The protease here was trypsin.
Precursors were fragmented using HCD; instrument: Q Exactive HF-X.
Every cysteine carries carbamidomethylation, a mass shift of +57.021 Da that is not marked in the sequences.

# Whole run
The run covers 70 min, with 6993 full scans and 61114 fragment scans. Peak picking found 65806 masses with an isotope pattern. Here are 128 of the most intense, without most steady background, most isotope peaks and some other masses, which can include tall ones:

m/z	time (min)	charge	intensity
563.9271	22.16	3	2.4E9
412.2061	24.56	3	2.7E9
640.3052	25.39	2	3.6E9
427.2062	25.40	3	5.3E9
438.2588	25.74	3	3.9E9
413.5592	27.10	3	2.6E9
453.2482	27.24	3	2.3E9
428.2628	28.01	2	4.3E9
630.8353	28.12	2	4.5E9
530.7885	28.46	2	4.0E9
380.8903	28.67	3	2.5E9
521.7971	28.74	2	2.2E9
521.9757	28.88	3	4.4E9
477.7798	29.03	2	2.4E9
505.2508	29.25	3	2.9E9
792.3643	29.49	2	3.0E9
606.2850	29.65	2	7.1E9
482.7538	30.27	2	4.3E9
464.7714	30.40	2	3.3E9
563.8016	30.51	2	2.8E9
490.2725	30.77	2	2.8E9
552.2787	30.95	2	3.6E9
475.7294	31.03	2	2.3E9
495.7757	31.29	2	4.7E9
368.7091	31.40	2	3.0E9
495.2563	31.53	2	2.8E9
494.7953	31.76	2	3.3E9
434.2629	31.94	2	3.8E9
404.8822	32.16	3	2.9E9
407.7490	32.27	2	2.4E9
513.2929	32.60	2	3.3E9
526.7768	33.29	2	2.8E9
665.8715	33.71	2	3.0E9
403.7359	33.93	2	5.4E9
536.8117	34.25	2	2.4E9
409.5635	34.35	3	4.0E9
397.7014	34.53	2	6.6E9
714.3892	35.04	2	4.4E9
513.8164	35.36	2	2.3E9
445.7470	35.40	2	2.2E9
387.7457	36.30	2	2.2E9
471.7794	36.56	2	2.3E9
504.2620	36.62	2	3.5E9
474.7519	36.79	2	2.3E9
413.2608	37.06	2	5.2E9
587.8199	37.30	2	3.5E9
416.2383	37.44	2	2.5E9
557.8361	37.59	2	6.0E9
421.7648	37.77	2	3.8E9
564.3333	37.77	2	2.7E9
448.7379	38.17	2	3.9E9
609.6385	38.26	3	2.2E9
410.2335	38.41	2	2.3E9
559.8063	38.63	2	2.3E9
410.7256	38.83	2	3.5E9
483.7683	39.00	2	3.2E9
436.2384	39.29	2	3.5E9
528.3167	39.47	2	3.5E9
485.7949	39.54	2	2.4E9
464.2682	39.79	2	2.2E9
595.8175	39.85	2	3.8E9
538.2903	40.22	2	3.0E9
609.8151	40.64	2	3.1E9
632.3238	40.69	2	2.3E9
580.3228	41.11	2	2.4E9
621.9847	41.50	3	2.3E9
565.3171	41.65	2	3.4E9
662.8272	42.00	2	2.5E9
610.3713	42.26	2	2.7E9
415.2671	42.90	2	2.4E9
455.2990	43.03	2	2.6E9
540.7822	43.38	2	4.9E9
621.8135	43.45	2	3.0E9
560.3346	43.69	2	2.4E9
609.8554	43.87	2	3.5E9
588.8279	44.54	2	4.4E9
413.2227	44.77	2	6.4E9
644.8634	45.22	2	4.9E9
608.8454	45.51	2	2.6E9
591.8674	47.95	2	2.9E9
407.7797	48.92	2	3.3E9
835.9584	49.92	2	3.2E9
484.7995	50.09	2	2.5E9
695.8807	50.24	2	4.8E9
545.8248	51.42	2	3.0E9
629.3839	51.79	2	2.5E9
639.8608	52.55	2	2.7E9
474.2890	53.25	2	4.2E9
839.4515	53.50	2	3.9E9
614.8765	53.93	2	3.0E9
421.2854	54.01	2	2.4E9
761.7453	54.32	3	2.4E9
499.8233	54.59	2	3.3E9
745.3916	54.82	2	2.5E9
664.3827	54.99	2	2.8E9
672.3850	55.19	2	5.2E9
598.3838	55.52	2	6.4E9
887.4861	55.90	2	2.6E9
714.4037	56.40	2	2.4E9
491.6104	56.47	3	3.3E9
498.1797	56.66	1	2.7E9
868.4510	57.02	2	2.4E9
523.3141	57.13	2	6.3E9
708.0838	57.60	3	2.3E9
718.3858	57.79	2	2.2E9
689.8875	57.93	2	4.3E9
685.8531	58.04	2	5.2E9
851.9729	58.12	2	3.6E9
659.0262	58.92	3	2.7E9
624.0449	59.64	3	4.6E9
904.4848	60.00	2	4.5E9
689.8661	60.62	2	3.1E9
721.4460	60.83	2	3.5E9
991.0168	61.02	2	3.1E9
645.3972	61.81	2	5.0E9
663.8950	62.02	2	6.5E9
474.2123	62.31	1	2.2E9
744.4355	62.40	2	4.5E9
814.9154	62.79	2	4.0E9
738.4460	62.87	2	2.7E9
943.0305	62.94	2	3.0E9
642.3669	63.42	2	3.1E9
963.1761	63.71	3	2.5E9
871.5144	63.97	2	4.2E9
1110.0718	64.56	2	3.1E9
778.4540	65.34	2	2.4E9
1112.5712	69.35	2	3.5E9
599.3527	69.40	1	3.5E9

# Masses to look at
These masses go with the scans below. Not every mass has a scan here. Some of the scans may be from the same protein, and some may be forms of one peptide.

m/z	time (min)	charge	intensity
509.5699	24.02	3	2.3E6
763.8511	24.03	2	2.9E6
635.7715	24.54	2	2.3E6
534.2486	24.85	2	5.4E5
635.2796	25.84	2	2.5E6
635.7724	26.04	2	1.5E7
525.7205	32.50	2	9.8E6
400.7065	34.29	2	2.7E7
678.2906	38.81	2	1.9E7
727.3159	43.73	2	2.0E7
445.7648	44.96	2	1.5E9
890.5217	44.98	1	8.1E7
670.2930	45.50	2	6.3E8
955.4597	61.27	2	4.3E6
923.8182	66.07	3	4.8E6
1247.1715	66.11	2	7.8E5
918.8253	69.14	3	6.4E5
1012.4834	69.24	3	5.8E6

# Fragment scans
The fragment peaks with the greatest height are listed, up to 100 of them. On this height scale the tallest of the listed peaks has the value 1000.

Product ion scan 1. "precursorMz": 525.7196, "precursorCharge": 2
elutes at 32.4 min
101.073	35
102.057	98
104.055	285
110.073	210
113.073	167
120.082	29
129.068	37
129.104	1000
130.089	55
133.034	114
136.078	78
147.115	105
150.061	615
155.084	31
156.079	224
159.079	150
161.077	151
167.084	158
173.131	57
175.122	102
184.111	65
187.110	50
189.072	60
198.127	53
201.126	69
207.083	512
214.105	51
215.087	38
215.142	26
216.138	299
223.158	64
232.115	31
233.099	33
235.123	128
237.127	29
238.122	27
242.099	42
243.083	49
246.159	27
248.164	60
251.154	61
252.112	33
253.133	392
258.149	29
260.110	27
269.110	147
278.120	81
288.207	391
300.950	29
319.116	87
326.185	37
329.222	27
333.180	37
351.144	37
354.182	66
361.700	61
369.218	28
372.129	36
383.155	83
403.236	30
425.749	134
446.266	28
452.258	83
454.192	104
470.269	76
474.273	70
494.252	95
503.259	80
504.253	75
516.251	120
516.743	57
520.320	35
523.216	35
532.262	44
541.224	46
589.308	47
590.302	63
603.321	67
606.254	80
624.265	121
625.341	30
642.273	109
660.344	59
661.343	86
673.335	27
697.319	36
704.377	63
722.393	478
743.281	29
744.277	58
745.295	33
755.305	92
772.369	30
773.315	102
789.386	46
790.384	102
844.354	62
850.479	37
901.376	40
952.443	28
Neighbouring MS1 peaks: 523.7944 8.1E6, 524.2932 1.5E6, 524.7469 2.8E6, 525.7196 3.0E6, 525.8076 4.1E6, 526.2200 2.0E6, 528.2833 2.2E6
Ion assignments:
- y1 +M, 150.061
- y2 +G, 207.083
- y3 +A, 278.120
- b2 +MH, 269.110
- b3 +N, 383.155
- b4 +A, 454.192
- b5 +S, 541.224
- b6 +T, 642.273
- b7 +M, 773.315
- b8 +A, 844.354
- b9 +G, 901.376
- y2-H2O, 189.072
- y3-H2O, 260.110
- b5-H2O, 523.216
- b6-H2O, 624.265
- b7-H2O, 755.305
- imm(M), 104.055
- imm(H), 110.073
Top hit: MHNASTMAGM 99%
Protein: Aldehyde-alcohol dehydrogenase (CKN69_12380, A0A2R8A1J6)

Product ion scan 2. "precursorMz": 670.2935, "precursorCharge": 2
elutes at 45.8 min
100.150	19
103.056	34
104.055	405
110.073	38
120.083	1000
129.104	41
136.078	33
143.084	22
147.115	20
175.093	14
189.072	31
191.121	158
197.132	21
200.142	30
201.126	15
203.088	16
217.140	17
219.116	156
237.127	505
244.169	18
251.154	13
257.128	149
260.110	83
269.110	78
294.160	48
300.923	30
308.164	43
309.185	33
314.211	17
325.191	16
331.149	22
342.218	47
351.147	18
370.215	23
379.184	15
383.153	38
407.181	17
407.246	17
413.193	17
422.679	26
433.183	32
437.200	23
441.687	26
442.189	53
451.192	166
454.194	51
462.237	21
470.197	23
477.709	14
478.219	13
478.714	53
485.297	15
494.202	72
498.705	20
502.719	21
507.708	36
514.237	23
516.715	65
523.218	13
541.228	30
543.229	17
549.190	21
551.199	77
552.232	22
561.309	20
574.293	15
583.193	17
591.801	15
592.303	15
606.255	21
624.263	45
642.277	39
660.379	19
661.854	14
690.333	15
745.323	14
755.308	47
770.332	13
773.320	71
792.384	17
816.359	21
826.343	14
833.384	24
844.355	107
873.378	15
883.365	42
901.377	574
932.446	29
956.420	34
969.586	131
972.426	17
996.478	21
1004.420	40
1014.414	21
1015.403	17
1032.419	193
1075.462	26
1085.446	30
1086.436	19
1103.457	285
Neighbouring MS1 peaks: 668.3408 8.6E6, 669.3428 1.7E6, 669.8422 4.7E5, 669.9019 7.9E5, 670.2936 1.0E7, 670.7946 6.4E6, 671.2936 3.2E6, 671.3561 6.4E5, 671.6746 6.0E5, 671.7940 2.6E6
Relative to scan 1, this peptide measures about 289.15 Da heavier. Shared peaks include scan 1's b2, b3, b4, b5, b6, b7, b8 and b9.
Ion assignments:
- y2 +FA, 237.127
- y3 +A, 308.164
- b2 +MH, 269.110
- b3 +N, 383.153
- b4 +A, 454.194
- b5 +S, 541.228
- b6 +T, 642.277
- b7 +M, 773.320
- b8 +A, 844.355
- b8++, 422.679
- b9 +G, 901.377
- b9++, 451.192
- b10 +M, 1032.419
- b10++, 516.715
- b11 +A, 1103.457
- b11++, 552.232
- y2-H2O, 219.116
- b5-H2O, 523.218
- b6-H2O, 624.263
- b7-H2O, 755.308
- b8-H2O, 826.343
- b9-H2O, 883.365
- b9-H2O++, 442.189
- b10-H2O, 1014.414
- b10-NH3, 1015.403
- b10-H2O++, 507.708
- b11-H2O, 1085.446
- b11-NH3, 1086.436
- b11-H2O++, 543.229
- a7, 745.323
- a8, 816.359
- a9, 873.378
- a10, 1004.420
- a11, 1075.462
- int. MA-CO, 175.093
- int. GM, 189.072
- int. MA, 203.088
- int. MAG, 260.110
- int. AGMA, 331.149
- int. GMAF, 407.181
- imm(M), 104.055
- imm(H), 110.073
- imm(F), 120.083
Top hit: MHNASTMAGMAFA 99%
Protein: Aldehyde-alcohol dehydrogenase (CKN69_12380, A0A2R8A1J6)

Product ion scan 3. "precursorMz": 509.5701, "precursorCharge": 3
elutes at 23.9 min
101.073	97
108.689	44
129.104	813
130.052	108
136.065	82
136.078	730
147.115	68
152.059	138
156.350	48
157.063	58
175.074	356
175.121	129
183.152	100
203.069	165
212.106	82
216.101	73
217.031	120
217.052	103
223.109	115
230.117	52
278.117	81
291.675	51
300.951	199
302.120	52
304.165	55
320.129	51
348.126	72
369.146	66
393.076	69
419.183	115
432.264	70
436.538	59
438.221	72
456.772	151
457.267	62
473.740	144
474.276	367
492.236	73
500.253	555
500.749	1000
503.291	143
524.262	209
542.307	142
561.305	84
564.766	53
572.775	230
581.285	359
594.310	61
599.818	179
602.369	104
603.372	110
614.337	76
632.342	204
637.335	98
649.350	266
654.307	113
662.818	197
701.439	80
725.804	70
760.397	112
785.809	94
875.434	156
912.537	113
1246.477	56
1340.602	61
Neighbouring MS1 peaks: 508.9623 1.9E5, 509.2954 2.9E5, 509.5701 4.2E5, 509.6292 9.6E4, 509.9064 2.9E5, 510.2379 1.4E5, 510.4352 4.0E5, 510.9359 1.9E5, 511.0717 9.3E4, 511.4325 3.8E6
Ion assignments:
- y1 +K, 147.115
- y3 +RE, 432.264
- y4 +A, 503.291
- y5 +E, 632.342
- y7 +NE, 875.434
- y7++, 438.221
- y8++ +A, 473.740
- y9++ +T, 524.262
- y10++ +N, 581.285
- y11++ +Y, 662.818
- b2 +DS, 203.069
- y1-H2O, 129.104
- y5-H2O, 614.337
- y10-NH3++, 572.775
- y11-NH3++, 654.307
- b3-H2O, 348.126
- a2, 175.074
- imm(Y), 136.078
Top hit: DSYNTANEEAREK 99%
Protein: Aldehyde-alcohol dehydrogenase (CKN69_12380, A0A2R8A1J6)

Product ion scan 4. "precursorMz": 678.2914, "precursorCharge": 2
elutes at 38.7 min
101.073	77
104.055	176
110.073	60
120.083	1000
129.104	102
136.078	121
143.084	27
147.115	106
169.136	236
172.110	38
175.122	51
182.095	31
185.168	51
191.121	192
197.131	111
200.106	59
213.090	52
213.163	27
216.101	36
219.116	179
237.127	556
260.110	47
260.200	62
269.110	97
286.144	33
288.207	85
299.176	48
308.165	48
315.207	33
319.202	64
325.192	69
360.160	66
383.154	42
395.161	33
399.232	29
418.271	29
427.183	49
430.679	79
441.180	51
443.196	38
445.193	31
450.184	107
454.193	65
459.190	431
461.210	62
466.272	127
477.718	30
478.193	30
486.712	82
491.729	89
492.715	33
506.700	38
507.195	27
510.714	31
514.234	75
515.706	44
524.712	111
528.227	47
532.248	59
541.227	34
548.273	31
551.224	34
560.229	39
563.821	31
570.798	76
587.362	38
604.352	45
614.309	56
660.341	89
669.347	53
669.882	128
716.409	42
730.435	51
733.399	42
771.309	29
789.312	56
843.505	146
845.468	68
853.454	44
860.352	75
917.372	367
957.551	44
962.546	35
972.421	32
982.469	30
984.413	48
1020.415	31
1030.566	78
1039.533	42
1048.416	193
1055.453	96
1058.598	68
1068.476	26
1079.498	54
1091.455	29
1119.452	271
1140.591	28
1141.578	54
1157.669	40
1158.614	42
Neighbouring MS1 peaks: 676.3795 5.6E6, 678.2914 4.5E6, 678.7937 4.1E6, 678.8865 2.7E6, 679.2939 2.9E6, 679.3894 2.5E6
Relative to scan 2, this peptide measures about 16.00 Da heavier. Recurring here: that scan's b2, b3, b4, b5, y2 and y3. Moved by the same mass, divided by the ion's charge: scan 2's b7 to 789.312, b8 to 860.352, b8++ to 430.679, b9 to 917.372, b9++ to 459.190.
Ion assignments:
- y2 +FA, 237.127
- y3 +A, 308.165
- b2 +MH, 269.110
- b3 +N, 383.154
- b4 +A, 454.193
- b5 +S, 541.227
- b7 +TM[Oxidation], 789.312
- b7++, 395.161
- b8 +A, 860.352
- b8++, 430.679
- b9 +G, 917.372
- b9++, 459.190
- b10 +M, 1048.416
- b10++, 524.712
- b11 +A, 1119.452
- b11++, 560.229
- y2-H2O, 219.116
- b7-H2O, 771.309
- b9-H2O++, 450.184
- b10-CH4SO, 984.413
- b10-H2O++, 515.706
- b11-CH4SO, 1055.453
- b11-H2O++, 551.224
- a10, 1020.415
- a11, 1091.455
- int. AGM, 260.110
- imm(M), 104.055
- imm(H), 110.073
- imm(F), 120.083
Top hit: MHNASTM[Oxidation]AGMAFA 99%
Protein: Aldehyde-alcohol dehydrogenase (CKN69_12380, A0A2R8A1J6)

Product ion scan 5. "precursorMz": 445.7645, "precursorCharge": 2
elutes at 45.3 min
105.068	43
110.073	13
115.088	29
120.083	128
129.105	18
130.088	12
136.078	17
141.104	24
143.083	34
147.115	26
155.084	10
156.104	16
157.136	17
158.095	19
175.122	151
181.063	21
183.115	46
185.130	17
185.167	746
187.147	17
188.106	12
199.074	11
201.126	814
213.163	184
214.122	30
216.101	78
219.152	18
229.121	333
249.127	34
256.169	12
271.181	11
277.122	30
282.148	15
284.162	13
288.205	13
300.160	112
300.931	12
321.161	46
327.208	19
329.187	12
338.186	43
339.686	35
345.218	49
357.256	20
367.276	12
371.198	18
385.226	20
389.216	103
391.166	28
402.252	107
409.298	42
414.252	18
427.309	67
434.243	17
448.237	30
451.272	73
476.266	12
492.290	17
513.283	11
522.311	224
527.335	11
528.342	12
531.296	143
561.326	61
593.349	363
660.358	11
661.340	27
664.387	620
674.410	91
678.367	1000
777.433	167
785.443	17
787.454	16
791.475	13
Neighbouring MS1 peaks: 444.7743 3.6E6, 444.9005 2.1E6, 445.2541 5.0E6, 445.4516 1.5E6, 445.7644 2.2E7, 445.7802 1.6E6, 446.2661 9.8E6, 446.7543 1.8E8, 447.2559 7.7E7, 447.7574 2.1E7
Ion assignments:
- y1 +R, 175.122
- y2 +L, 288.205
- y3 +N, 402.252
- y4 +E, 531.296
- y5 +F, 678.367
- y5++, 339.686
- y6 +V, 777.433
- b2 +LV, 213.163
- y1-NH3, 158.095
- y2-NH3, 271.181
- y3-NH3, 385.226
- y4-H2O, 513.283
- y5-H2O, 660.358
- y5-NH3, 661.340
- a2, 185.167
- int. FE-CO, 249.127
- int. FE, 277.122
- int. FEN, 391.166
- imm(F), 120.083
Top hit: LVFENLR 99%
Protein: Aldehyde-alcohol dehydrogenase (CKN69_12380, A0A2R8A1J6)
Looks chimeric with: DLAAALYR (2+, m/z 446.75): b2 229.121, b3 300.160, y2 338.186, b4 371.198, y3 451.272, y4 522.311, y5 593.349, y6 664.387

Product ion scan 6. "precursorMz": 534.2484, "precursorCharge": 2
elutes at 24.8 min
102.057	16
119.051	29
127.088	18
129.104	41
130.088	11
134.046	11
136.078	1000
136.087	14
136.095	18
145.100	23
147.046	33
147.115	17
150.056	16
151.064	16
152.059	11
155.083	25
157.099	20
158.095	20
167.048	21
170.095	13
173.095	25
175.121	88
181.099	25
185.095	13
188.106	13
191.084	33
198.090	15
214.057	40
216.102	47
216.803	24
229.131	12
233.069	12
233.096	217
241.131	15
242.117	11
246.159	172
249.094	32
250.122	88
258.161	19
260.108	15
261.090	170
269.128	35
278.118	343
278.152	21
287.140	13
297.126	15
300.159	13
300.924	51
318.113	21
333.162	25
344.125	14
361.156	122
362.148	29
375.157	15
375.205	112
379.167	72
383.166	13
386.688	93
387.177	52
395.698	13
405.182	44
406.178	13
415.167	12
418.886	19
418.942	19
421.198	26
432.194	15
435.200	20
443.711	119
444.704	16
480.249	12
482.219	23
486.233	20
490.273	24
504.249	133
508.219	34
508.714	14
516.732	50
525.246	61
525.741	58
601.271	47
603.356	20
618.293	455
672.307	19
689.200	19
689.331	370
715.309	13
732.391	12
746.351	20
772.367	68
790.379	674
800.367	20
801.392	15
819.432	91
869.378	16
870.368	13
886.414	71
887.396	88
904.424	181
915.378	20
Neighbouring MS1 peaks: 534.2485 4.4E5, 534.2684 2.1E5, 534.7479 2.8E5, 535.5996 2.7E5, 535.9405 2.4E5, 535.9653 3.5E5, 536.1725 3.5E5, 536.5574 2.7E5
Ion assignments:
- y1 +R, 175.121
- y2 +A, 246.159
- y3 +E, 375.205
- y4 +E, 504.249
- y5 +N, 618.293
- y6 +A, 689.331
- y7 +T, 790.379
- y7++, 395.698
- y8 +N, 904.424
- b2 +YN, 278.118
- b3 +T, 379.167
- y1-NH3, 158.095
- y2-NH3, 229.131
- y4-H2O, 486.233
- y5-NH3, 601.271
- y6-NH3, 672.307
- y7-H2O, 772.367
- y7-H2O++, 386.688
- y7-NH3++, 387.177
- y8-H2O, 886.414
- y8-NH3, 887.396
- y8-H2O++, 443.711
- b2-H2O, 260.108
- b2-NH3, 261.090
- b3-H2O, 361.156
- b4-H2O, 432.194
- a2, 250.122
- parent-H2O++, 525.246
- parent-NH3++, 525.741
- int. TA-CO, 145.100
- int. TA-H2O, 155.083
- int. TA, 173.095
- int. NT-CO, 188.106
- int. NT-H2O, 198.090
- int. NT, 216.102
- int. NTA-H2O, 269.128
- int. NTA, 287.140
- imm(E), 102.057
- imm(Y), 136.078
Top hit: YNTANEEAR 99%
Protein: Aldehyde-alcohol dehydrogenase (CKN69_12380, A0A2R8A1J6)

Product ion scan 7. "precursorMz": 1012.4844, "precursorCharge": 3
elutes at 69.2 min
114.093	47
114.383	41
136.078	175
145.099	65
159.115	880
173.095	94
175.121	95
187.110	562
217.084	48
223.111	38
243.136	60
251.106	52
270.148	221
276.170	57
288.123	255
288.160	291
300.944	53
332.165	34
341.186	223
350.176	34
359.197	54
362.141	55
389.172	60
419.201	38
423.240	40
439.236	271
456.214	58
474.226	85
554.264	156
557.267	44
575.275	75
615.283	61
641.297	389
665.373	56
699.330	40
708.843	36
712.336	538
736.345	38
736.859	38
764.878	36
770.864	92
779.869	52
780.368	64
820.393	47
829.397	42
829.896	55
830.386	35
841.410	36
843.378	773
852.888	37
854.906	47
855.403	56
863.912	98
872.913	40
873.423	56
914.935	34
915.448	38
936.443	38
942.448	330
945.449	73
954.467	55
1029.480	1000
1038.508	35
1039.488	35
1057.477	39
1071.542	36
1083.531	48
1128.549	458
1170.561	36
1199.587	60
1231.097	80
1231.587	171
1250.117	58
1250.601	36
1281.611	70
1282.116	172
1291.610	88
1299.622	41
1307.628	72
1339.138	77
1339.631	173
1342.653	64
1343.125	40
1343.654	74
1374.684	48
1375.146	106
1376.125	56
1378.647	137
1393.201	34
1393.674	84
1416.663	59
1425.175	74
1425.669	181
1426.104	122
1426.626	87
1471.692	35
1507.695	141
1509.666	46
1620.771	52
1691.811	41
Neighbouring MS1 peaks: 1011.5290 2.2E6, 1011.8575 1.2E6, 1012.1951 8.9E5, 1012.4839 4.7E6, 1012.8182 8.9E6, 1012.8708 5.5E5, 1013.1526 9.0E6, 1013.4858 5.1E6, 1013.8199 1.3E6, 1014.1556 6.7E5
Ion assignments:
- y1 +R, 175.121
- y2 +T, 276.170
- y3 +Y, 439.236
- y4 +D, 554.264
- y5 +S, 641.297
- y6 +A, 712.336
- y7 +M, 843.378
- y8 +V, 942.448
- y9 +S, 1029.480
- y10 +V, 1128.549
- y11 +Y, 1291.610
- y12 +S, 1378.647
- y13 +E, 1507.695
- y14 +I, 1620.771
- y15 +A, 1691.811
- y16++ +H, 914.935
- y19++ +VLT, 1071.542
- y22++ +GM[Oxidation]D, 1231.097
- y23++ +T, 1281.611
- y24++ +D, 1339.138
- y26++ +TA, 1425.175
- b2 +SV, 187.110
- b3 +T, 288.160
- b4 +A, 359.197
- b5 +D, 474.226
- b6 +T, 575.275
- b15++, 764.878
- b16++ +E, 829.397
- b17++ +S, 872.913
- y26-NH3++, 1416.663
- b3-H2O, 270.148
- b4-H2O, 341.186
- b5-H2O, 456.214
- b6-H2O, 557.267
- b14-H2O++, 699.330
- b16-H2O++, 820.393
- b17-H2O++, 863.912
- b18-H2O++, 945.449
- a2, 159.115
- int. TA-CO, 145.099
- int. TA, 173.095
- int. DT, 217.084
- int. SY-CO, 223.111
- int. IE, 243.136
- int. SY, 251.106
- int. TAD, 288.123
- int. SYV-H2O, 332.165
- int. SYV, 350.176
- int. M[Oxidation]DV, 362.141
- int. TADT, 389.172
- int. LTHA, 423.240
- imm(Y), 136.078
- b16++ isotope, 829.896
- b17++ isotope, 873.423
- y23++ isotope, 1282.116
- y24++ isotope, 1339.631
- y26++ isotope, 1425.669
Top hit: SVTADTGM[Oxidation]DVLTHAIESYVSVMASDYTR 99%
Protein: Aldehyde-alcohol dehydrogenase (CKN69_12380, A0A2R8A1J6)

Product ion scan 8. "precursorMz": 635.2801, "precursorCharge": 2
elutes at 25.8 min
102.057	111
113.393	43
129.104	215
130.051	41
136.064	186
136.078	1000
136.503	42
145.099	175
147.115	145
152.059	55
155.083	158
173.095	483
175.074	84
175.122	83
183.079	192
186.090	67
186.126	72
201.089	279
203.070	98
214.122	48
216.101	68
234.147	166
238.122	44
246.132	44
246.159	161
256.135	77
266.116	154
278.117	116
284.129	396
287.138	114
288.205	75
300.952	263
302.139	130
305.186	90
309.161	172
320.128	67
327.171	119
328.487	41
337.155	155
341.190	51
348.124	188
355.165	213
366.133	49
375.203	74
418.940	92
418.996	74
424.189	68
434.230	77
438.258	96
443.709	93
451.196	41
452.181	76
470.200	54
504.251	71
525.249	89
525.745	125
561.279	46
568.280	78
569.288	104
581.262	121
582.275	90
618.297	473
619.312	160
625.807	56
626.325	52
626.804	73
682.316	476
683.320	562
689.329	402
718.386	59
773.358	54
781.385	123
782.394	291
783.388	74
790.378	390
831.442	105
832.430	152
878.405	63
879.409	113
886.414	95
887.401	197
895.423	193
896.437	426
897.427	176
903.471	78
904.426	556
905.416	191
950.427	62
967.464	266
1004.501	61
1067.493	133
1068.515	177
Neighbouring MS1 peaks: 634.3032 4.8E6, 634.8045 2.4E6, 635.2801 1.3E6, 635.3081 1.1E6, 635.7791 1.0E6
Compared with scan 6, this peptide measures about 202.06 Da heavier. The peaks in common include that scan's y1, y2, y3, y4, y5, y6, y7 and y8.
Ion assignments:
- y1 +R, 175.122
- y2 +A, 246.159
- y3 +E, 375.203
- y4 +E, 504.251
- y5 +N, 618.297
- y6 +A, 689.329
- y7 +T, 790.378
- y8 +N, 904.426
- y9 +Y, 1067.493
- b2 +DS, 203.070
- b3 +Y, 366.133
- y7-NH3, 773.358
- y8-H2O, 886.414
- y8-NH3, 887.401
- y8-H2O++, 443.709
- y9-H2O++, 525.249
- y9-NH3++, 525.745
- b3-H2O, 348.124
- a2, 175.074
- int. NTA, 287.138
- imm(E), 102.057
- imm(Y), 136.078
Top hit: DSYNTANEEAR 99%
Protein: Aldehyde-alcohol dehydrogenase (CKN69_12380, A0A2R8A1J6)
Looks chimeric with: EATANVTM[Oxidation]EASK (2+, m/z 634.31): y1 147.115, b2 201.089, y2 234.147, b3 302.139, y3 305.186, y4 434.230, y6 682.316, y7 781.385

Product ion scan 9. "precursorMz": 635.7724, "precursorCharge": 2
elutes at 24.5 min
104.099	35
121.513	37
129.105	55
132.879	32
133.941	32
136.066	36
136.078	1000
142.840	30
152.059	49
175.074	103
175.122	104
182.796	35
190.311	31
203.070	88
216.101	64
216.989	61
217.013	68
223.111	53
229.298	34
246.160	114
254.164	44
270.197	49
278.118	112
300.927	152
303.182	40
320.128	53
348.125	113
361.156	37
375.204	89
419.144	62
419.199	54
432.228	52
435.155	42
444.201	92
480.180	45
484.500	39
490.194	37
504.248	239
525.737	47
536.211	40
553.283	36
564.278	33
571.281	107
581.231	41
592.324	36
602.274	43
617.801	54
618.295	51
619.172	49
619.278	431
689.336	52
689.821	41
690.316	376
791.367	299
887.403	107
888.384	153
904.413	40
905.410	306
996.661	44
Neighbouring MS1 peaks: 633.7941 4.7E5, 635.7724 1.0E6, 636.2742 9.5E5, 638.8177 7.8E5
Relative to scan 8, this peptide measures about 0.98 Da heavier. The peaks in common include scan 8's b2, y1, y2, y3 and y4. Moved by the same mass: that scan's y5 to 619.278, y6 to 690.316, y7 to 791.367, y8 to 905.410.
Ion assignments:
- y1 +R, 175.122
- y2 +A, 246.160
- y3 +E, 375.204
- y4 +E, 504.248
- y5 +N[Deamidated], 619.278
- y6 +A, 690.316
- y7 +T, 791.367
- y8 +N, 905.410
- b2 +DS, 203.070
- b4 +YN, 480.180
- b5 +T, 581.231
- y8-H2O, 887.403
- y8-NH3, 888.384
- y8-H2O++, 444.201
- y9-H2O++, 525.737
- b3-H2O, 348.125
- a2, 175.074
- int. NT, 216.101
- int. YN, 278.118
- imm(Y), 136.078
Top hit: DSYNTAN[Deamidated]EEAR 98%
Protein: Aldehyde-alcohol dehydrogenase (CKN69_12380, A0A2R8A1J6)

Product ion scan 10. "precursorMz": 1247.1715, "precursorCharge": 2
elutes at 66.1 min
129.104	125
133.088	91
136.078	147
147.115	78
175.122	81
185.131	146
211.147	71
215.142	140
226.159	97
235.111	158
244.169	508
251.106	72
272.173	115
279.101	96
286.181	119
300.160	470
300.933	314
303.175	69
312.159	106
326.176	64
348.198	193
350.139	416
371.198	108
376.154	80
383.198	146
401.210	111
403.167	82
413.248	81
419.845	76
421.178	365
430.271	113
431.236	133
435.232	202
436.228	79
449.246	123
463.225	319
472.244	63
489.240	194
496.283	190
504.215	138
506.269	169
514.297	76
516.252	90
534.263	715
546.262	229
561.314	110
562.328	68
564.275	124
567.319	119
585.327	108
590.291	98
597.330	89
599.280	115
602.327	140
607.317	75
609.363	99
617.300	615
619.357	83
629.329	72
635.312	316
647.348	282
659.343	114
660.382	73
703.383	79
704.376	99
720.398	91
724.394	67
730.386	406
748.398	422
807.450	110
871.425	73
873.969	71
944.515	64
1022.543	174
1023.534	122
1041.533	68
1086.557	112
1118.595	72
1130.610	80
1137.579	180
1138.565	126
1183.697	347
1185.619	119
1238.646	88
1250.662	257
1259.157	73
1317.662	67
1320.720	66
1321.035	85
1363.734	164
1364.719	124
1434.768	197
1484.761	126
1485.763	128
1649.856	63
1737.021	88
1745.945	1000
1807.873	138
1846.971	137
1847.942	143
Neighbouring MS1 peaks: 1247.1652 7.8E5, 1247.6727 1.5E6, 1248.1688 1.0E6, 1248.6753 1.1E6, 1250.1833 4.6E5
Ion assignments:
- y1 +K, 147.115
- y2 +P, 244.169
- y4 +SV, 430.271
- y5 +M, 561.314
- y6 +V, 660.382
- y7 +F, 807.450
- y9 +SQ, 1022.543
- y10 +D, 1137.579
- y11 +I, 1250.662
- y12 +I, 1363.734
- y13 +A, 1434.768
- y16 +PDV, 1745.945
- y17 +T, 1846.971
- b2 +LA, 185.131
- b3 +D, 300.160
- b4 +Y, 463.225
- b5 +A, 534.263
- b6 +L, 647.348
- b7 +T, 748.398
- y1-H2O, 129.104
- y2-H2O, 226.159
- y4-NH3, 413.248
- b5-H2O, 516.252
- b6-H2O, 629.329
- b7-H2O, 730.386
- b10-H2O, 1041.533
- a4, 435.232
- a5, 506.269
- a6, 619.357
- a7, 720.398
- parent-NH3++, 1238.646
- int. ALT, 286.181
- int. PDV, 312.159
- int. YAL, 348.198
- int. ADY, 350.139
- int. PDVA, 383.198
- int. ADYA, 421.178
- int. YALT, 449.246
- int. PDVAI, 496.283
- imm(Y), 136.078
Top hit: LADYALTPDVAIIDSQFVMSVPK 99%
Protein: Aldehyde-alcohol dehydrogenase (CKN69_12380, A0A2R8A1J6)

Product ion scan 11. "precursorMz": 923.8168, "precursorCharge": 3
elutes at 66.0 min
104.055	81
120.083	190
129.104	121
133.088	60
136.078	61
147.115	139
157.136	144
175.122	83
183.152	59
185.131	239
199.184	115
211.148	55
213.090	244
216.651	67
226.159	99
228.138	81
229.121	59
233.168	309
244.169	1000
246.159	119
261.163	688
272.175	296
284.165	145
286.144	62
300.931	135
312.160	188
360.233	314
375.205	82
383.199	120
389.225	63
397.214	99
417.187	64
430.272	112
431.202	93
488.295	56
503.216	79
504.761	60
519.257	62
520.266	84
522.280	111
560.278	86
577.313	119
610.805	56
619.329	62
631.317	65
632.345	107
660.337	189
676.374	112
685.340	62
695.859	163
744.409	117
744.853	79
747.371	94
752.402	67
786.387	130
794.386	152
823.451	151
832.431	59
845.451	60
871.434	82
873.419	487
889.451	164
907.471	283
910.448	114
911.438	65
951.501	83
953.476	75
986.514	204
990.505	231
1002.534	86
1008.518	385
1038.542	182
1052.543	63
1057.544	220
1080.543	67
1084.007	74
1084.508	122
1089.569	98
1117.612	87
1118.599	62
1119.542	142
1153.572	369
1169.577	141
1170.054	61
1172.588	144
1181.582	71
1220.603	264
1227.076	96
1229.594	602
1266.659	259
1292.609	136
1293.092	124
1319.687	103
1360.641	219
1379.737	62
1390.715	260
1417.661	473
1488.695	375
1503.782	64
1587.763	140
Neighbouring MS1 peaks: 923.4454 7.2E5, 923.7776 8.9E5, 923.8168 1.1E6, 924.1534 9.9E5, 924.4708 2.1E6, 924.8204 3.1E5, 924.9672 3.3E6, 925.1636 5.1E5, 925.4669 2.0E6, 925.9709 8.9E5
Relative to scan 10, the neutral mass is about 276.10 Da heavier. Shared peaks include that scan's y1, y2 and y4.
Ion assignments:
- y1 +K, 147.115
- y2 +P, 244.169
- y4 +SV, 430.272
- y5 +M[Oxidation], 577.313
- y6 +V, 676.374
- y7 +F, 823.451
- y8 +Q, 951.501
- y9 +S, 1038.542
- y10 +D, 1153.572
- y11 +I, 1266.659
- y12 +I, 1379.737
- b5, 560.278
- b7 +YA, 794.386
- b8 +L, 907.471
- b9 +T, 1008.518
- b11 +PD, 1220.603
- b12 +V, 1319.687
- b13 +A, 1390.715
- b14 +I, 1503.782
- y1-H2O, 129.104
- y2-H2O, 226.159
- y10-CH4SO, 1089.569
- b8-H2O, 889.451
- b9-H2O, 990.505
- int. SVP, 284.165
- int. DVA, 286.144
- int. PDV, 312.160
- int. PDVA, 383.199
- int. PLAD, 397.214
- int. M[Oxidation]SVP, 431.202
- int. PLADYA, 631.317
- imm(M), 104.055
- imm(F), 120.083
- imm(Y), 136.078
Top hit: YPLADYALTPDVAIIDSQFVM[Oxidation]SVPK 95%
Protein: Aldehyde-alcohol dehydrogenase (CKN69_12380, A0A2R8A1J6)
Looks chimeric with: FLVAGMGDALSTYFEAR (2+, m/z 924.46): y1 175.122, y2 246.159, b2 261.163, b3 360.233, y3 375.205, b5 488.295, y5 685.340, y6 786.387, y7 873.419, y8 986.514, y9 1057.544, y11 1229.594, y12 1360.641, y13 1417.661, y14 1488.695, y15 1587.763

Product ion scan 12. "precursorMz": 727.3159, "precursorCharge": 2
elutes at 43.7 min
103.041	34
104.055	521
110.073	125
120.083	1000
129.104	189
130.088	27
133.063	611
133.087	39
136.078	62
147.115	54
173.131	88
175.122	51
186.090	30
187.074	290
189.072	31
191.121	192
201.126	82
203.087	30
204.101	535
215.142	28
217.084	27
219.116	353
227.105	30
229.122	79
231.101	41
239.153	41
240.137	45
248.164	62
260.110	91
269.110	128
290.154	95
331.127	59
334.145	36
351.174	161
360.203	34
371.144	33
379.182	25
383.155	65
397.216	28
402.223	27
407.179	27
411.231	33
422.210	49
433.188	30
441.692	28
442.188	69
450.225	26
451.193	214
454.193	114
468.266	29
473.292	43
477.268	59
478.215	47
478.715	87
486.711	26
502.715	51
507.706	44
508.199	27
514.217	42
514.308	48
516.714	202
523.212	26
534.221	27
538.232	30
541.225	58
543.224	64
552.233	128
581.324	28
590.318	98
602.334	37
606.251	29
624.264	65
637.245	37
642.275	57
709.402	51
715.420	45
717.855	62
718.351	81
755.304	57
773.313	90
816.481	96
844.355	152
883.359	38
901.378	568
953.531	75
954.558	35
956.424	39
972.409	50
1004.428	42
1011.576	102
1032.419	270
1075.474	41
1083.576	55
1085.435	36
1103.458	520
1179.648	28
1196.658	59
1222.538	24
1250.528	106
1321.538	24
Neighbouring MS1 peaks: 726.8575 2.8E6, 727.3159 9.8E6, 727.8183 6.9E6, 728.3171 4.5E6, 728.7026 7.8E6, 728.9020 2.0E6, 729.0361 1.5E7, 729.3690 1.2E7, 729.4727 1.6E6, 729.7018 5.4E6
Against scan 2, this peptide measures about 114.04 Da heavier. The peaks in common include scan 2's b7, b8, b9, b9++, b10, b10++, b11 and b11++. Shifted by that mass: that scan's y2 to 351.174 (y3 here), y3 to 422.210 (y4 here).
Ion assignments:
- y1 +N, 133.063
- y2 +A, 204.101
- y3 +F, 351.174
- y4 +A, 422.210
- b2 +MH, 269.110
- b3 +N, 383.155
- b4 +A, 454.193
- b5 +S, 541.225
- b6 +T, 642.275
- b7 +M, 773.313
- b8 +A, 844.355
- b9 +G, 901.378
- b9++, 451.193
- b10 +M, 1032.419
- b10++, 516.714
- b11 +A, 1103.458
- b11++, 552.233
- b12 +F, 1250.528
- y2-H2O, 186.090
- y2-NH3, 187.074
- y3-NH3, 334.145
- b5-H2O, 523.212
- b6-H2O, 624.264
- b7-H2O, 755.304
- b9-H2O, 883.359
- b9-H2O++, 442.188
- b10-H2O++, 507.706
- b10-NH3++, 508.199
- b11-H2O++, 543.224
- a10, 1004.428
- a12, 1222.538
- int. GM, 189.072
- int. AF-CO, 191.121
- int. MA, 203.087
- int. AF, 219.116
- int. MAG, 260.110
- int. AFA, 290.154
- int. GMAF, 407.179
- imm(M), 104.055
- imm(H), 110.073
- imm(F), 120.083
Top hit: MHNASTMAGMAFAN 99%
Protein: Aldehyde-alcohol dehydrogenase (CKN69_12380, A0A2R8A1J6)

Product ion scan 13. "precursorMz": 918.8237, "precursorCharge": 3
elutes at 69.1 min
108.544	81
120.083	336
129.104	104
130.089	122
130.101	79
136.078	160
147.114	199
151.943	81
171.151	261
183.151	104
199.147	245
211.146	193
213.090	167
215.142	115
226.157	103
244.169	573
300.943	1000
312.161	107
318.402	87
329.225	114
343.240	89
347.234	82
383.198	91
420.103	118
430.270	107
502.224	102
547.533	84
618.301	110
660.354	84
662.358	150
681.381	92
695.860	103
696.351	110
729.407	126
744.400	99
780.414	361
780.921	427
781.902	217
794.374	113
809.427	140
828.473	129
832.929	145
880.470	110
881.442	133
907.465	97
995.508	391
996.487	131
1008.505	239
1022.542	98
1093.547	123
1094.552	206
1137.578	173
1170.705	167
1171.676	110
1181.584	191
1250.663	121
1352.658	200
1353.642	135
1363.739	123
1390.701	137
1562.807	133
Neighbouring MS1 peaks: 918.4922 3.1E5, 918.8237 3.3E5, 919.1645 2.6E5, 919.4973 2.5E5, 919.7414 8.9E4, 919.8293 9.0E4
Ion assignments:
- y1 +K, 147.114
- y2 +P, 244.169
- y3 +V, 343.240
- y4 +S, 430.270
- y9, 1022.542
- y10 +D, 1137.578
- y11 +I, 1250.663
- y12 +I, 1363.739
- b7, 794.374
- b8 +L, 907.465
- b9 +T, 1008.505
- b13, 1390.701
- y1-H2O, 129.104
- y1-NH3, 130.089
- y2-H2O, 226.157
- int. PDV, 312.161
- int. PDVA, 383.198
- imm(F), 120.083
- imm(Y), 136.078
Top hit: YPLADYALTPDVAIIDSQFVMSVPK as its M+1 isotope 90%
Protein: Aldehyde-alcohol dehydrogenase (CKN69_12380, A0A2R8A1J6)

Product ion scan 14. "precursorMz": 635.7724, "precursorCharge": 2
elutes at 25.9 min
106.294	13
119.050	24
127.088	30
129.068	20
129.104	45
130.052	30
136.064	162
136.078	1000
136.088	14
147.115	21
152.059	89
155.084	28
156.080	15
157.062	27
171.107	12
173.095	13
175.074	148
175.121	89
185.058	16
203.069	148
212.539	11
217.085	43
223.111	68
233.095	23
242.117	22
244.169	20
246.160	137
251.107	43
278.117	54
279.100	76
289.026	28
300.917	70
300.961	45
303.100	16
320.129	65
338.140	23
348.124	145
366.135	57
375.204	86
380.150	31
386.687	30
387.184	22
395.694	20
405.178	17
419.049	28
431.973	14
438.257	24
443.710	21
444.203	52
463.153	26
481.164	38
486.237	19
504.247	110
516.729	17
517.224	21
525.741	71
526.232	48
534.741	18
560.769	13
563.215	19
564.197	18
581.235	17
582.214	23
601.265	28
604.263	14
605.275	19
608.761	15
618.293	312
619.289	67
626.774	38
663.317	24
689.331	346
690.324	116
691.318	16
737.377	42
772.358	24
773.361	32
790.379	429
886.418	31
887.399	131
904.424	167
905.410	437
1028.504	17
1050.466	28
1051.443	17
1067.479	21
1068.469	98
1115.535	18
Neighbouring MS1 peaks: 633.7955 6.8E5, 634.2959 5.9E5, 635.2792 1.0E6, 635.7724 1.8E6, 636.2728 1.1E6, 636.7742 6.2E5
The same precursor as scan 9. A modification may sit on another residue here, which would move the fragments between the two sites. Shared peaks include that scan's b2, y1, y2, y3, y4 and y8.
Ion assignments:
- y1 +R, 175.121
- y2 +A, 246.160
- y3 +E, 375.204
- y4 +E, 504.247
- y5 +N, 618.293
- y6 +A, 689.331
- y7 +T, 790.379
- y7++, 395.694
- y8 +N[Deamidated], 905.410
- y9 +Y, 1068.469
- y9++, 534.741
- b2 +DS, 203.069
- b3 +Y, 366.135
- b4 +N[Deamidated], 481.164
- b5 +T, 582.214
- y4-H2O, 486.237
- y5-NH3, 601.265
- y7-NH3, 773.361
- y7-H2O++, 386.687
- y7-NH3++, 387.184
- y8-H2O, 887.399
- y8-H2O++, 444.203
- y9-H2O, 1050.466
- y9-NH3, 1051.443
- y9-H2O++, 525.741
- y9-NH3++, 526.232
- b2-H2O, 185.058
- b3-H2O, 348.124
- b4-H2O, 463.153
- b5-H2O, 564.197
- a2, 175.074
- a3, 338.140
- int. TA-H2O, 155.084
- int. TA, 173.095
- int. N[Deamidated]T, 217.085
- int. SY-CO, 223.111
- int. SY-H2O, 233.095
- int. SY, 251.107
- int. YN[Deamidated], 279.100
- int. YN[Deamidated]T, 380.150
- imm(Y), 136.078
Top hit: DSYN[Deamidated]TANEEAR 99%
Protein: Aldehyde-alcohol dehydrogenase (CKN69_12380, A0A2R8A1J6)

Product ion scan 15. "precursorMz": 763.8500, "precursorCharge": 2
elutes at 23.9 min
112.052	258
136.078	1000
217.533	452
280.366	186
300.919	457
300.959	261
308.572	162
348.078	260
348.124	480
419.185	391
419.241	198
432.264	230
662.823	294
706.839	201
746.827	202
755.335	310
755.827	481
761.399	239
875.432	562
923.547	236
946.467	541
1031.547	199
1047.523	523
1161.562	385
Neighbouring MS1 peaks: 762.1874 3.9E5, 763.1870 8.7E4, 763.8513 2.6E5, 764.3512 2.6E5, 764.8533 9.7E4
Same neutral mass as scan 3, at another charge and at about the same time. Shared peaks include that scan's y3, y7 and y11++.
Ion assignments:
- y3 +REK, 432.264
- y6 +EEA, 761.399
- y7 +N, 875.432
- y8 +A, 946.467
- y9 +T, 1047.523
- y10 +N, 1161.562
- y11++ +Y, 662.823
- b3-H2O, 348.124
- parent-NH3++, 755.335
- imm(Y), 136.078
Top hit: DSYNTANEEAREK 90%
Protein: Aldehyde-alcohol dehydrogenase (CKN69_12380, A0A2R8A1J6)

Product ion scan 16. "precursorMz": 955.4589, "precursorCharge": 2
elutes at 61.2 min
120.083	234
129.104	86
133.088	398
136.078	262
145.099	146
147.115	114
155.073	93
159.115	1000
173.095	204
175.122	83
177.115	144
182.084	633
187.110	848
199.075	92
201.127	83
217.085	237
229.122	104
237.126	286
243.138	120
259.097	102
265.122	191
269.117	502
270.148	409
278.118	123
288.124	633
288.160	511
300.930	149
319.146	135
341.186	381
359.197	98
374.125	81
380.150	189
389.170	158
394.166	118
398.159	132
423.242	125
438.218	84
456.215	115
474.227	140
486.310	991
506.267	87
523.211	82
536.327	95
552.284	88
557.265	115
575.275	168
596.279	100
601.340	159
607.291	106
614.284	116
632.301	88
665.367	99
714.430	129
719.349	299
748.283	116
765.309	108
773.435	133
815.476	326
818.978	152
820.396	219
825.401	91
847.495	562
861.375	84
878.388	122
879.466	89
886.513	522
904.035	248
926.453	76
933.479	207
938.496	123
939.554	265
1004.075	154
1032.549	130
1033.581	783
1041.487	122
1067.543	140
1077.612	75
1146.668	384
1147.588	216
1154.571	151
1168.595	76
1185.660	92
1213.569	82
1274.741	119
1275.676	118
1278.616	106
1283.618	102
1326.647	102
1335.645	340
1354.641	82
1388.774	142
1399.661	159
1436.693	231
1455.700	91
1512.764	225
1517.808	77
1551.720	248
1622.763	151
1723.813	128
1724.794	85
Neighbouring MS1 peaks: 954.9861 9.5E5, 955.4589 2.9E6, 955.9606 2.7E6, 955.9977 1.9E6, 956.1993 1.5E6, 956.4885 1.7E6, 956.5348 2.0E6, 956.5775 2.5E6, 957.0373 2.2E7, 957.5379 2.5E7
Relative to scan 7, this peptide measures about 1125.53 Da lighter. Shared peaks include scan 7's b2, b3, b4, b5 and b6.
Ion assignments:
- y1 +Y, 182.084
- y2 +S, 269.117
- y3 +E, 398.159
- y6 +HAI, 719.349
- y7 +T, 820.396
- y8 +L, 933.479
- y9 +V, 1032.549
- y10 +D, 1147.588
- y11 +M, 1278.616
- y12 +G, 1335.645
- y13 +T, 1436.693
- y14 +D, 1551.720
- y15 +A, 1622.763
- y16 +T, 1723.813
- b2 +SV, 187.110
- b3 +T, 288.160
- b4 +A, 359.197
- b5 +D, 474.227
- b6 +T, 575.275
- b7 +G, 632.301
- b14, 1399.661
- b15 +I, 1512.764
- y3-H2O, 380.150
- b3-H2O, 270.148
- b4-H2O, 341.186
- b5-H2O, 456.215
- b6-H2O, 557.265
- b7-H2O, 614.284
- a2, 159.115
- int. TAD, 288.124
- int. TADT, 389.170
- int. LTHA, 423.242
- imm(Y), 136.078
Top hit: SVTADTGMDVLTHAIESY 99%
Protein: Aldehyde-alcohol dehydrogenase (CKN69_12380, A0A2R8A1J6)

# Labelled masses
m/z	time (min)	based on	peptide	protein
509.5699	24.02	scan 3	DSYNTANEEAREK	Aldehyde-alcohol dehydrogenase (A0A2R8A1J6)
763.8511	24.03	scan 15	DSYNTANEEAREK	Aldehyde-alcohol dehydrogenase (A0A2R8A1J6)
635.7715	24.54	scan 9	DSYNTAN[Deamidated]EEAR	Aldehyde-alcohol dehydrogenase (A0A2R8A1J6)
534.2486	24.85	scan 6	YNTANEEAR	Aldehyde-alcohol dehydrogenase (A0A2R8A1J6)
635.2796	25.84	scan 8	DSYNTANEEAR	Aldehyde-alcohol dehydrogenase (A0A2R8A1J6)
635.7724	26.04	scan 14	DSYN[Deamidated]TANEEAR	Aldehyde-alcohol dehydrogenase (A0A2R8A1J6)
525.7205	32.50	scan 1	MHNASTMAGM	Aldehyde-alcohol dehydrogenase (A0A2R8A1J6)
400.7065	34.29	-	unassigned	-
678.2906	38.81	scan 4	MHNASTM[Oxidation]AGMAFA	Aldehyde-alcohol dehydrogenase (A0A2R8A1J6)
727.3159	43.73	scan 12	MHNASTMAGMAFAN	Aldehyde-alcohol dehydrogenase (A0A2R8A1J6)
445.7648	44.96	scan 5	LVFENLR	Aldehyde-alcohol dehydrogenase (A0A2R8A1J6)
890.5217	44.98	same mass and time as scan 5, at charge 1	LVFENLR	Aldehyde-alcohol dehydrogenase (A0A2R8A1J6)
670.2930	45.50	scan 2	MHNASTMAGMAFA	Aldehyde-alcohol dehydrogenase (A0A2R8A1J6)
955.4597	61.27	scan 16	SVTADTGMDVLTHAIESY	Aldehyde-alcohol dehydrogenase (A0A2R8A1J6)
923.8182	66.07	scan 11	YPLADYALTPDVAIIDSQFVM[Oxidation]SVPK	Aldehyde-alcohol dehydrogenase (A0A2R8A1J6)
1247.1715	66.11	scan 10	LADYALTPDVAIIDSQFVMSVPK	Aldehyde-alcohol dehydrogenase (A0A2R8A1J6)
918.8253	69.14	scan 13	YPLADYALTPDVAIIDSQFVMSVPK as its M+1 isotope	Aldehyde-alcohol dehydrogenase (A0A2R8A1J6)
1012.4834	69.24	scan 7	SVTADTGM[Oxidation]DVLTHAIESYVSVMASDYTR	Aldehyde-alcohol dehydrogenase (A0A2R8A1J6)

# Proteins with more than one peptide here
- Scans 1, 2, 3, 4, 5, 6, 7, 8, 9, 10, 11, 12, 13, 14, 15 and 16: 11 peptides of Aldehyde-alcohol dehydrogenase (CKN69_12380, A0A2R8A1J6). These scans cover residues 627-679 and 688-721 of its 867 residues.